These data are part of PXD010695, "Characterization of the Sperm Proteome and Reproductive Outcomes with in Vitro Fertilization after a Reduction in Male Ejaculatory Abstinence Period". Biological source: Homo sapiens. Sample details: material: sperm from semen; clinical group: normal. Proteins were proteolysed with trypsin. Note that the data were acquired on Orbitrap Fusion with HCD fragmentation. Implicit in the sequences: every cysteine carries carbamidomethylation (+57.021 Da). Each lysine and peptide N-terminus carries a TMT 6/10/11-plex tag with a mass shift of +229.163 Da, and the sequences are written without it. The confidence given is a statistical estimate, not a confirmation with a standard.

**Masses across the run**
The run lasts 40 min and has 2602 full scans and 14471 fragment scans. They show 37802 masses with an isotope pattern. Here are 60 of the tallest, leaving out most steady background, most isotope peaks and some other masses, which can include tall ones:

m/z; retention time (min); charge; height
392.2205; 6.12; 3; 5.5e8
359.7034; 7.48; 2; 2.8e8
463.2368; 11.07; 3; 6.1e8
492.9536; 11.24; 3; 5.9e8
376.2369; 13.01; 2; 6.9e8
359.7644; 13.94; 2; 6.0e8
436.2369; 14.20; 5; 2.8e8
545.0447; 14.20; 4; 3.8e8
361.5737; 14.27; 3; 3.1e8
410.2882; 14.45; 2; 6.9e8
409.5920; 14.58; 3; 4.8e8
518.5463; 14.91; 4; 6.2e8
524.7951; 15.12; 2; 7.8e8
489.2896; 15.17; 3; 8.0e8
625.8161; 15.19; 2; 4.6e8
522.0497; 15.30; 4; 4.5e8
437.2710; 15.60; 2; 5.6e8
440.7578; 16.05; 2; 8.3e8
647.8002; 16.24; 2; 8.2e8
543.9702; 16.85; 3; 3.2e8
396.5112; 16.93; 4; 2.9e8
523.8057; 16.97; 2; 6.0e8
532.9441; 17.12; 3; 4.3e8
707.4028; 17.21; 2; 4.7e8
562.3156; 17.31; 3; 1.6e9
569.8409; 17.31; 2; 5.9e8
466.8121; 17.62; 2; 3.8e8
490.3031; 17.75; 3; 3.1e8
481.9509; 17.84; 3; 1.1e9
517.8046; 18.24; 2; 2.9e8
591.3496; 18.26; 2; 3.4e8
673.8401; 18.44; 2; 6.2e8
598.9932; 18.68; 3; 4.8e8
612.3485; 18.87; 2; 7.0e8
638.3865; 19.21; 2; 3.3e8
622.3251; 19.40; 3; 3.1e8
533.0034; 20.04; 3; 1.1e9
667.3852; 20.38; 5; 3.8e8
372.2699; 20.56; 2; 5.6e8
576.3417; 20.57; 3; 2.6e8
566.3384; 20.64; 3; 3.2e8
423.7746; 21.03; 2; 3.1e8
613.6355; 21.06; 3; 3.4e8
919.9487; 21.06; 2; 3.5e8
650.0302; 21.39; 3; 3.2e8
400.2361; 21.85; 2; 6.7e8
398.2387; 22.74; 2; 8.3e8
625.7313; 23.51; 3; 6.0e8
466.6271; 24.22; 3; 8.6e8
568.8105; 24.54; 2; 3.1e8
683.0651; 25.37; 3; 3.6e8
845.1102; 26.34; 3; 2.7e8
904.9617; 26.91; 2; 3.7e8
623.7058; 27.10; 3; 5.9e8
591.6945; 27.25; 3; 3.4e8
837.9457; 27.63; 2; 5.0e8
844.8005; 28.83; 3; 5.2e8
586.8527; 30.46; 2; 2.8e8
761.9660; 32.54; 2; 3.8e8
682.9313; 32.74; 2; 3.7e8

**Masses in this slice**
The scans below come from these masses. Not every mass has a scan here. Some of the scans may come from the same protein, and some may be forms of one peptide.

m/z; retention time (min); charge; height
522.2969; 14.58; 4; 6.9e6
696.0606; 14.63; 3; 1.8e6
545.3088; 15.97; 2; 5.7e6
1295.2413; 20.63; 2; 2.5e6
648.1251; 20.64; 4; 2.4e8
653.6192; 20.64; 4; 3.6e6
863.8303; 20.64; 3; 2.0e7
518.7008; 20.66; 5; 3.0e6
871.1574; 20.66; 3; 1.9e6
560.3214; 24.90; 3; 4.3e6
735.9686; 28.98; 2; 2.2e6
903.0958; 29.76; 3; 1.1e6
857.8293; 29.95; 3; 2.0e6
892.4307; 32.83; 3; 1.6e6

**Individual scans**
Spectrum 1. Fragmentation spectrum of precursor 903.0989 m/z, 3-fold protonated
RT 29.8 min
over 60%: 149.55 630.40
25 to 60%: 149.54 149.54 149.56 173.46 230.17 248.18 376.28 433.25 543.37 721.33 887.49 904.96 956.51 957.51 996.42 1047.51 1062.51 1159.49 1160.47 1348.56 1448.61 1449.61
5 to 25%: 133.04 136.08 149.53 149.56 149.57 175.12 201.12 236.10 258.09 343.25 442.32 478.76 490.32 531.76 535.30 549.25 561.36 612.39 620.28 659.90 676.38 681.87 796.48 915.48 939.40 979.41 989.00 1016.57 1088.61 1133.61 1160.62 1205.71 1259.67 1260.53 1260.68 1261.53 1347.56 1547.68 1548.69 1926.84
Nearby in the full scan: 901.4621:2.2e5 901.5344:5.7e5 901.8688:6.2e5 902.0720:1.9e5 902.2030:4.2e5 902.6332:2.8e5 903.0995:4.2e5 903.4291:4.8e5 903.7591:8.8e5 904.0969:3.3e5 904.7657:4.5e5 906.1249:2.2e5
Interpretation: LVTSPCCIVTSTYGW[Dioxidation]TANMER - 0.90
What each peak is: b4 = 630.40, y8 = 996.42, b7 = 1047.51, tag ion = 230.17, y12 iso1 = 1449.61, y6 = 721.33, b6 = 887.49, y12 = 1448.61, b3 = 543.37, y9 = 1159.49, y11 iso1 = 1348.56, b4-H2O = 612.39, b1 = 343.25, Imm-C(cam) = 133.04, y11 = 1347.56, y1 = 175.12, y10 iso1 = 1261.53, y7 = 939.40, y13 iso1 = 1548.69, y10 = 1260.53, Imm-Y = 136.08, y4 = 549.25, b2 = 442.32, y5 = 620.28, y13 = 1547.68, b9 iso1 = 1260.68, b9 = 1259.67

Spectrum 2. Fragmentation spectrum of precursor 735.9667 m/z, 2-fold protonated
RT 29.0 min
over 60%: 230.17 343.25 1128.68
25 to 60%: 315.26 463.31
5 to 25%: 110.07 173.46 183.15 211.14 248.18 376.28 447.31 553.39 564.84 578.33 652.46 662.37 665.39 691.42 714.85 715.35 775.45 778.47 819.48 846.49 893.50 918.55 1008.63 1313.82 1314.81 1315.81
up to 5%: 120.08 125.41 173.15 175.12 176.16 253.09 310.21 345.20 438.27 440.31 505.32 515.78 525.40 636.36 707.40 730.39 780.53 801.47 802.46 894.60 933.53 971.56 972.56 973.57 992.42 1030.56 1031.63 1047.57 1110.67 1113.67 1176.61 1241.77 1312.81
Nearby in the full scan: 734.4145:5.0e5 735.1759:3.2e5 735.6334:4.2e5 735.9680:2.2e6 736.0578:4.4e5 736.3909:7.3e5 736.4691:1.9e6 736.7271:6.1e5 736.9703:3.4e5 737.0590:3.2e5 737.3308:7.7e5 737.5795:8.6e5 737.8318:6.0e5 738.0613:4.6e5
Interpretation: IPLVQLDSK - 0.99
What each peak is: y8 = 1128.68, b1 = 343.25, tag ion = 230.17, a1 = 315.26, y2 = 463.31, y5 = 819.48, y1 = 376.28, y3 = 578.33, y4 = 691.42, y8(2+) = 564.84, y6 = 918.55, b7 = 1008.63, internal-PL = 211.14, b3 = 553.39, b4 = 652.46, internal-PL-CO = 183.15, internal-PLVQ = 438.27, internal-PLV = 310.21, b5 = 780.53, y5-NH3 = 802.46, y5-H2O = 801.47, y7 = 1031.63, b2 = 440.31, y8-H2O = 1110.67, a3 = 525.40

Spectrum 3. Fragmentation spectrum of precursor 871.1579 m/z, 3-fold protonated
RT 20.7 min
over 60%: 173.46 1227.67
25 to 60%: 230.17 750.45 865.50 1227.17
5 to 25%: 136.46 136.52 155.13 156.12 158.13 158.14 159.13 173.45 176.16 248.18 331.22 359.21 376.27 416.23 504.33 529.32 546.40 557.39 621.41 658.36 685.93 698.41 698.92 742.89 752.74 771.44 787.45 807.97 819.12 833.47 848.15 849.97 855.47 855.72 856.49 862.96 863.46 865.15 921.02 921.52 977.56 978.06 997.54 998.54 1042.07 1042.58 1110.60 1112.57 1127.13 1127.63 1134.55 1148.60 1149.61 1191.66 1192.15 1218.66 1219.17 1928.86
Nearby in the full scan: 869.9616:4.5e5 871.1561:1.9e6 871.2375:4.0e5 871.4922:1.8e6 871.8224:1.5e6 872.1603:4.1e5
Interpretation: EGLELPEDEEEKKK and a sodium ion in place of a proton (+21.982 Da), position not fixed by the fragments - 0.90
What each peak is: tag ion = 230.17, y6(2+) = 750.45, prec-H2O(3+) iso1 = 865.50, b8 = 1112.57, y1 = 376.27, y13(2+) iso1 = 1127.63, b4 = 658.36, y10(2+) iso1 = 978.06, y9(2+) iso1 = 921.52, prec-H2O(3+) = 865.15, b1 = 359.21, b5 = 771.44, y4(2+) = 621.41, y7(2+) = 807.97, y5(2+) = 685.93, y10(2+) = 977.56, y11(2+) iso1 = 1042.58, y9(2+) = 921.02, y13(2+) = 1127.13, b2 = 416.23, a1 = 331.22, y11(2+) = 1042.07, b3 = 529.32, b7 = 997.54

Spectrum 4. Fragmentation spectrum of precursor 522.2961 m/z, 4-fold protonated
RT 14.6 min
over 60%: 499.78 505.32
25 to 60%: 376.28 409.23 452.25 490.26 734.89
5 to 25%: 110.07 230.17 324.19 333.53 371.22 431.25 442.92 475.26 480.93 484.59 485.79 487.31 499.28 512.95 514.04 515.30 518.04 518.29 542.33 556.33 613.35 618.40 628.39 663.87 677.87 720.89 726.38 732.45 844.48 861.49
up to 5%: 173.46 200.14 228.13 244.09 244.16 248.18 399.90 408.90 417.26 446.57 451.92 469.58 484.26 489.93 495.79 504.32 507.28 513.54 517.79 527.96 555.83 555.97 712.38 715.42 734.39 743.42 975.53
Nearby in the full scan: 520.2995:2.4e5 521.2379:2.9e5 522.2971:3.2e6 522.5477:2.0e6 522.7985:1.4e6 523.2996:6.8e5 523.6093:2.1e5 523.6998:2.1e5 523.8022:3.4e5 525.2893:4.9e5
Interpretation: KNCHLNENIEK - 0.99
What each peak is: y2 = 505.32, b4(2+) = 499.78, y1 = 376.28, b8(2+) = 734.89, b6(3+) = 409.23, b8(3+) = 490.26, b7(3+) = 452.25, b5(2+) = 556.33, y3 = 618.40, b7(2+) = 677.87, b6(2+) = 613.35, y2-H2O = 487.31, prec-NH3(4+) = 518.04, y4 = 732.45, b8-NH3(2+) = 726.38, prec-NH3(4+) iso1 = 518.29, tag ion = 230.17, b3(2+) = 431.25, b4(3+) = 333.53, Imm-H = 110.07, b3-NH3 = 844.48, b5(3+) = 371.22, internal-NE = 244.09, b9(3+) = 527.96, internal-LN-CO = 200.14, y2-H2O(2+) = 244.16, y4-NH3 = 715.42, y6 = 975.53, prec-H2O(4+) = 517.79, internal-LN = 228.13

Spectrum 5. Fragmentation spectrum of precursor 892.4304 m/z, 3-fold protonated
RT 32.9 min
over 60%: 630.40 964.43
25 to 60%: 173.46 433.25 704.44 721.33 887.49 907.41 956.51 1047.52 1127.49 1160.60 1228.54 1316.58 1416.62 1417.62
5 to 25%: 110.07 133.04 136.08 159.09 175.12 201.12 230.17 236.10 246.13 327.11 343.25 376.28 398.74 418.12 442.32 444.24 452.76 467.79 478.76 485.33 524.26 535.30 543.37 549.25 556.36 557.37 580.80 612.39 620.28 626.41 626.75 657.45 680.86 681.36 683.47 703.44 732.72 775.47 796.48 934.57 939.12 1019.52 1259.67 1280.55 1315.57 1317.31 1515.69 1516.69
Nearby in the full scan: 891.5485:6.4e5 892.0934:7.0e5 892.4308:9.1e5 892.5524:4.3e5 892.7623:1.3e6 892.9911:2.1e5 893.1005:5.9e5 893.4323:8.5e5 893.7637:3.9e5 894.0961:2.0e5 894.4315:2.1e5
Relative to scan 1, this peptide measures about 32.01 Da lighter. Recurring here: scan 1's b4, b6, b7, b9, y1, y4, y5 and y6. Shifted by that mass: that scan's y7 to 907.41, y8 to 964.43, y9 to 1127.49, y10 to 1228.54, y11 to 1315.57.
Interpretation: LVTSPCCIVTSTYGWTANMER - 0.99
What each peak is: b4 = 630.40, y8 = 964.43, b7 = 1047.52, y12 iso1 = 1417.62, y9 = 1127.49, y12 = 1416.62, b8 = 1160.60, b6 = 887.49, y11 iso1 = 1316.58, y6 = 721.33, y7 = 907.41, y10 = 1228.54, y11 = 1315.57, y13 iso1 = 1516.69, b1 = 343.25, y1 = 175.12, Imm-C(cam) = 133.04, tag ion = 230.17, b4-H2O = 612.39, b9 = 1259.67, y5 = 620.28, y13 = 1515.69, b3 = 543.37, b2 = 442.32, a7 = 1019.52, y4 = 549.25, internal-VT = 201.12, Imm-W = 159.09, Imm-Y = 136.08, internal-PCC = 418.12

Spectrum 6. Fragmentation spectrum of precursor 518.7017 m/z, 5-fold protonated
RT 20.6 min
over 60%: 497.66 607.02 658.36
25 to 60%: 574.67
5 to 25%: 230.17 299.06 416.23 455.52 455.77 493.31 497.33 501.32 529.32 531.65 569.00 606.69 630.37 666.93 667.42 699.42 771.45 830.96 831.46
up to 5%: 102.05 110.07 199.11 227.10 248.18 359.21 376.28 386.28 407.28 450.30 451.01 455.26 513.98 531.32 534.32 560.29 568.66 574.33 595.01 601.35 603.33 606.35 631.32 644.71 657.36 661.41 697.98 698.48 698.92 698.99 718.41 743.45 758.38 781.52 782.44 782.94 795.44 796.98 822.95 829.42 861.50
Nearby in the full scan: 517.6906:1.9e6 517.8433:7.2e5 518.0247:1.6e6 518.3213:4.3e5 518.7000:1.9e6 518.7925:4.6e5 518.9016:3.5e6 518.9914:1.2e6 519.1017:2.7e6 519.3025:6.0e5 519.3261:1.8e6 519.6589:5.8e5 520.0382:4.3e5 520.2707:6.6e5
Compared with scan 3, the neutral mass is about 21.98 Da lighter. Recurring here: scan 3's b1, b2, b3, b4, b5 and y1. Moved by the same mass, divided by the ion's charge: scan 3's y7(2+) to 796.98.
Interpretation: EGLELPEDEEEKKK - 0.99
What each peak is: y9(3+) = 607.02, b4 = 658.36, y8(3+) = 574.67, b3 = 529.32, y7(3+) = 531.65, b5 = 771.45, a4 = 630.37, tag ion = 230.17, b2 = 416.23, y6(3+) = 493.31, a3 = 501.32, y1 = 376.28, internal-PE-CO = 199.11, Imm-E = 102.05, y10(3+) = 644.71, y5(3+) = 450.30, a5 = 743.45, y7(2+) = 796.98, internal-PE = 227.10, y4(3+) = 407.28, b1 = 359.21, y8(2+) = 861.50

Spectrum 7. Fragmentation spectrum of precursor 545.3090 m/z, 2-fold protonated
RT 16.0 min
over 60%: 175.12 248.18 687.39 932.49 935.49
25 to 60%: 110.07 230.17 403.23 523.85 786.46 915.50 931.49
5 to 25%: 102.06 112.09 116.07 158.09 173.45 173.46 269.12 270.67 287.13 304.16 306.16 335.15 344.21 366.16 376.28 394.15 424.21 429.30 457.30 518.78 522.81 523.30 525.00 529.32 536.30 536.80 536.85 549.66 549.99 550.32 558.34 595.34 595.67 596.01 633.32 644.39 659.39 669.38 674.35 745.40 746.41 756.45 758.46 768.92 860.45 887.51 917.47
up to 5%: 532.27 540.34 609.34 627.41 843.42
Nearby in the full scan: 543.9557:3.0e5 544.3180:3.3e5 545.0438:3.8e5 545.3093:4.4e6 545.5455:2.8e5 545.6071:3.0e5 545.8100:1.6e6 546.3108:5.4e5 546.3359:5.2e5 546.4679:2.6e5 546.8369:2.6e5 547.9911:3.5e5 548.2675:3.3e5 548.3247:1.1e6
Interpretation: NLTEVER - 0.99
What each peak is: y1 = 175.12, b4 = 687.39, b6 = 915.50, tag ion = 230.17, b5 = 786.46, y3 = 403.23, prec-NH3(2+) = 536.80, b1 = 344.21, y6 = 746.41, b3 = 558.34, prec-H2O(2+) = 536.30, b2 = 457.30, y1-NH3 = 158.09, y5 = 633.32, y2-NH3 = 287.13, a4 = 659.39, Imm-E = 102.06, Imm-R-NH3 = 112.09, b4-H2O = 669.38, a6 = 887.51, y2 = 304.16, a2 = 429.30, a5 = 758.46, y4 = 532.27, b3-H2O = 540.34

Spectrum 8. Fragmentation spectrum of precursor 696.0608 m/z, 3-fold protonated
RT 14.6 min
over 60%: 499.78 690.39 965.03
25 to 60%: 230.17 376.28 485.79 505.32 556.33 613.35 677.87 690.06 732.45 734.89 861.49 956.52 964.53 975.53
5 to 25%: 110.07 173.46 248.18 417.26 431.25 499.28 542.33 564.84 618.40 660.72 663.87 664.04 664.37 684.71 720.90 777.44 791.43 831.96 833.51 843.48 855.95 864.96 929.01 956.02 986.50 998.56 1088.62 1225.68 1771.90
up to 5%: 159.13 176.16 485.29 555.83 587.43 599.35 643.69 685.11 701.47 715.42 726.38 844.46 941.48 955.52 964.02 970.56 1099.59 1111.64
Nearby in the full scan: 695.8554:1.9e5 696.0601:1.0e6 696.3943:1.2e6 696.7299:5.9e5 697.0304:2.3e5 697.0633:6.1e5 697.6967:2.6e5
The same neutral mass as scan 4, at another charge and at about the same time. Shared peaks include that scan's b6(2+), b7(2+), b8(2+), y1, y2, y3, y4 and y6.
Interpretation: KNCHLNENIEK - 0.99
What each peak is: prec-NH3(3+) = 690.39, b4(2+) = 499.78, y6 = 975.53, b8(2+) = 734.89, b5(2+) = 556.33, b6(2+) = 613.35, y2 = 505.32, y4 = 732.45, tag ion = 230.17, b7(2+) = 677.87, y1 = 376.28, prec-H2O(3+) = 690.06, y7 = 1088.62, y3 = 618.40, b9(2+) = 791.43, b10(2+) = 855.95, b3(2+) = 431.25, b4 = 998.56, Imm-H = 110.07, b6 = 1225.68, b3-H2O = 843.48, a3 = 833.51, y4-NH3 = 715.42, b5 = 1111.64, b8-NH3(2+) = 726.38, a4 = 970.56, b1 = 587.43, b2 = 701.47

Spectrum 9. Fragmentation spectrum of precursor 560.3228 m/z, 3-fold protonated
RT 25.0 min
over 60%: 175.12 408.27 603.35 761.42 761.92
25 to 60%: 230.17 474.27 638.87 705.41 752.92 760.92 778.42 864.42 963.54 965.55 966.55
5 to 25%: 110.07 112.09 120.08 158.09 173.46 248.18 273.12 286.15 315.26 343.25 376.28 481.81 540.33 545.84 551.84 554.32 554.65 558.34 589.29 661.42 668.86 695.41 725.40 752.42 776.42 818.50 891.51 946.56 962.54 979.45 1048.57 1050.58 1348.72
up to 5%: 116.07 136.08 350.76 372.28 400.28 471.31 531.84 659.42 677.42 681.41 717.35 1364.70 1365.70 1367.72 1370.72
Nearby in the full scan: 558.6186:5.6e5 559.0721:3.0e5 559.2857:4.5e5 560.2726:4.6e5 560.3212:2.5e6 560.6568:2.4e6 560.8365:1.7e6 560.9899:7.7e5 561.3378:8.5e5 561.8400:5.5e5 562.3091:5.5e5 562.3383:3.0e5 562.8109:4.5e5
Interpretation: LKDFQDALDR - 0.99
What each peak is: y1 = 175.12, b6(2+) = 603.35, b3(2+) = 408.27, b9(2+) = 752.92, y4 = 474.27, tag ion = 230.17, y7 = 864.42, b7(2+) = 638.87, b1 = 343.25, a1 = 315.26, prec-NH3(3+) = 554.65, b5(2+) = 545.84, y9(2+) = 668.86, Imm-F = 120.08, b8(2+) = 695.41, y1-NH3 = 158.09, y2-NH3 = 273.12, y8 = 979.45, y5 = 589.29, Imm-R-NH3 = 112.09, prec-H2O(3+) = 554.32, b4(2+) = 481.81, b2(2+) = 350.76, y6 = 717.35
Looks chimeric with: IGASFLQR [z=2] - b2 = 400.28, b3 = 471.31, b4 = 558.34, b5 = 705.41, y7 = 778.42, b6 = 818.50, b7 = 946.56

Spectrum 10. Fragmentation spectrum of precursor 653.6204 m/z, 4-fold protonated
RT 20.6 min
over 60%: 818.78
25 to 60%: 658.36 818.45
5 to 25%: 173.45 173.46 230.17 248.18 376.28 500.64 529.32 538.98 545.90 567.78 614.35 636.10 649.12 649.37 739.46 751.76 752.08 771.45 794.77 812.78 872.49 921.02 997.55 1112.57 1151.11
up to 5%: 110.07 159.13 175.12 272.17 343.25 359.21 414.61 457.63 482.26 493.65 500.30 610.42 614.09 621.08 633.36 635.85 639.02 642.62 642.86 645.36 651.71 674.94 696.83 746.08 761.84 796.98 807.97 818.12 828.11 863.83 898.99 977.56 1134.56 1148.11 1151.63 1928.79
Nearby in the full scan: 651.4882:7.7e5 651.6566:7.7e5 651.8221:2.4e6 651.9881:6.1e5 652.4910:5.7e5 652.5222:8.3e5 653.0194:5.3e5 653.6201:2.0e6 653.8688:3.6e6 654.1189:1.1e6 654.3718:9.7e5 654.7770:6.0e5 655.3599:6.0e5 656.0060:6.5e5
The same neutral mass as scan 3, in a different charge state and at about the same time. A modification may sit on another residue here, which would move the fragments between the two sites. The peaks in common include that scan's b3, b4, b5, b7, y1, y7(2+), y9(2+) and y10(2+).
Interpretation: EGLELPEDEEEKKK + a sodium ion in place of a proton (+21.982 Da) (site open) - 0.90
What each peak is: b4 = 658.36, y9(2+) = 921.02, y9(3+) = 614.35, y7(3+) = 538.98, tag ion = 230.17, prec-H2O(4+) = 649.12, prec-NH3(4+) = 649.37, b5 = 771.45, y6(2+) = 739.46, y13(3+) = 751.76, y8(2+) = 872.49, y1 = 376.28, y3(2+) = 545.90, b7 = 997.55, b3 = 529.32, b1 = 359.21, y4(2+) = 610.42, y10(2+) = 977.56, y7(2+) = 807.97, y5(2+) = 674.94, b8 = 1134.56, b13(3+) = 746.08

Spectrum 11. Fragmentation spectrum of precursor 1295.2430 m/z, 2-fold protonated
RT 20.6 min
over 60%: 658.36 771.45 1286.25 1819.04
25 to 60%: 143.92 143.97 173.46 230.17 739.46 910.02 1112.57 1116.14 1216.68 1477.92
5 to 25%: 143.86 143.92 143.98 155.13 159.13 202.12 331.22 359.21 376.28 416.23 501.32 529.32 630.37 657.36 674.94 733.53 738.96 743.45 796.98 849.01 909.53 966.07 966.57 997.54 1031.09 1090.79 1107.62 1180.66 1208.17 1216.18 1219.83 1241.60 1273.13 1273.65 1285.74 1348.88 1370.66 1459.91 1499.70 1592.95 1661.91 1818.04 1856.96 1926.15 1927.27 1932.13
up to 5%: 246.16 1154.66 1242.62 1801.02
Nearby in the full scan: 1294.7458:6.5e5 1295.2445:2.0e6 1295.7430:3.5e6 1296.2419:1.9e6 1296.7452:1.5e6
Same neutral mass as scan 6, in a different charge state and at about the same time. Recurring here: that scan's b1, b2, b3, b4, b5, y1 and y7(2+).
Interpretation: EGLELPEDEEEKKK - 0.99
What each peak is: b4 = 658.36, y9 = 1819.04, b5 = 771.45, prec-H2O(2+) = 1286.25, y9(2+) = 910.02, tag ion = 230.17, b8 = 1112.57, y6 = 1477.92, y13(2+) = 1116.14, b3 = 529.32, y10(2+) = 966.57, y10 = 1932.13, y3 = 1090.79, y7 = 1592.95, a5 = 743.45, y4 = 1219.83, b13(2+) = 1107.62, y2 = 733.53, y1 = 376.28, b1 = 359.21, b7 = 997.54, a3 = 501.32, b9 = 1241.60, y5 = 1348.88, a4 = 630.37, b10 = 1370.66, b2 = 416.23, b12 = 1856.96, a1 = 331.22, b11 = 1499.70, y7(2+) = 796.98, y6-H2O = 1459.91, y11(2+) = 1031.09, y9-H2O = 1801.02

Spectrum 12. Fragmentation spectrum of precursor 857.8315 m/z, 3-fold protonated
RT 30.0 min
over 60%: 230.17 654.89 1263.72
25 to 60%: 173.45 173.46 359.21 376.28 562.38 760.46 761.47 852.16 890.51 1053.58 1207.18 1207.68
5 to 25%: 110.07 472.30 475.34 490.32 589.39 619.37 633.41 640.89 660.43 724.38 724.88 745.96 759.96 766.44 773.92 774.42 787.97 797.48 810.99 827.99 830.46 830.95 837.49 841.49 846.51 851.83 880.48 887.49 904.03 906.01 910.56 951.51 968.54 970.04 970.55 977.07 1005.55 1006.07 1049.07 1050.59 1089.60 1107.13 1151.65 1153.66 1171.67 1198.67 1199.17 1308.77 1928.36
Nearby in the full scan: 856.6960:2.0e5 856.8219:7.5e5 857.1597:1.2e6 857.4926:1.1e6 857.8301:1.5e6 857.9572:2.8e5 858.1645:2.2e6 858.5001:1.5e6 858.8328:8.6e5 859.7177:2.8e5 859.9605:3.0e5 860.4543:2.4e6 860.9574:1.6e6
Interpretation: ELFFNAKPIYEQASVK - 0.99
What each peak is: b7(2+) = 654.89, y9 = 1263.72, tag ion = 230.17, y1 = 376.28, y7 = 1053.58, b1 = 359.21, y5 = 761.47, y6 = 890.51, b9(2+) iso1 = 760.46, y3 = 562.38, prec-NH3(3+) = 852.16, b2 = 472.30, b9(2+) = 759.96, b11(2+) = 906.01, y4 = 633.41, b10(2+) = 841.49, b12(2+) iso1 = 970.55, b7 = 1308.77, y14(2+) = 1050.59, b3 = 619.37, y15(2+) = 1107.13, b5 = 880.48, b13(2+) = 1005.55, y13(2+) = 977.07, y2 = 475.34, b4 = 766.44, y11(2+) = 846.51, y13-NH3(2+) = 968.54, y10(2+) = 810.99, prec-H2O(3+) = 851.83, b12(2+) = 970.04, b14(2+) = 1049.07, b6 = 951.51, b15-H2O(2+) = 1089.60

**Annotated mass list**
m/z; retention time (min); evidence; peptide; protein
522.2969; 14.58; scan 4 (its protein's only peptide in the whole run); KNCHLNENIEK; IDI1 (rests on one peptide)
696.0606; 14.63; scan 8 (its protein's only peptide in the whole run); KNCHLNENIEK; IDI1 (rests on one peptide)
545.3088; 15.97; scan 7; NLTEVER; SPEF2
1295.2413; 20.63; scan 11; EGLELPEDEEEKKK; HSP90AA1 (or a close relative)
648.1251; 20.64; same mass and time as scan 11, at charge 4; EGLELPEDEEEKKK; HSP90AA1 (or a close relative)
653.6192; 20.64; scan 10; EGLELPEDEEEKKK and a sodium ion in place of a proton (+21.982 Da), position not fixed by the fragments; HSP90AA1 (or a close relative)
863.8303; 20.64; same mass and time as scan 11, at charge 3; EGLELPEDEEEKKK; HSP90AA1 (or a close relative)
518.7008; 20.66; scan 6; EGLELPEDEEEKKK; HSP90AA1 (or a close relative)
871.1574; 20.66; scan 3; EGLELPEDEEEKKK, carrying a sodium ion in place of a proton (+21.982 Da) at an undetermined site; HSP90AA1 (or a close relative)
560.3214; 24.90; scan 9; LKDFQDALDR; SPEF2
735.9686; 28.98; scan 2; IPLVQLDSK; SPEF2
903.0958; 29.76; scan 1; LVTSPCCIVTSTYGW[Dioxidation]TANMER; HSP90AA1
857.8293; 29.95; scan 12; ELFFNAKPIYEQASVK; SPEF2
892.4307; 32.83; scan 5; LVTSPCCIVTSTYGWTANMER; HSP90AA1

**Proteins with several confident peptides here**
- Scans 1, 3, 5, 6, 10 and 11: 2 peptides of Heat shock protein HSP 90-alpha (HSP90AA1, P07900). These scans cover residues 547-560 and 592-612 of its 732 residues. 1 of the peptides could also come from a close relative.
- Scans 2, 7, 9 and 12: 4 peptides of Sperm flagellar protein 2 (SPEF2, Q9C093). These scans cover residues 378-387, 464-479, 747-753 and 1191-1199 of its 1822 residues.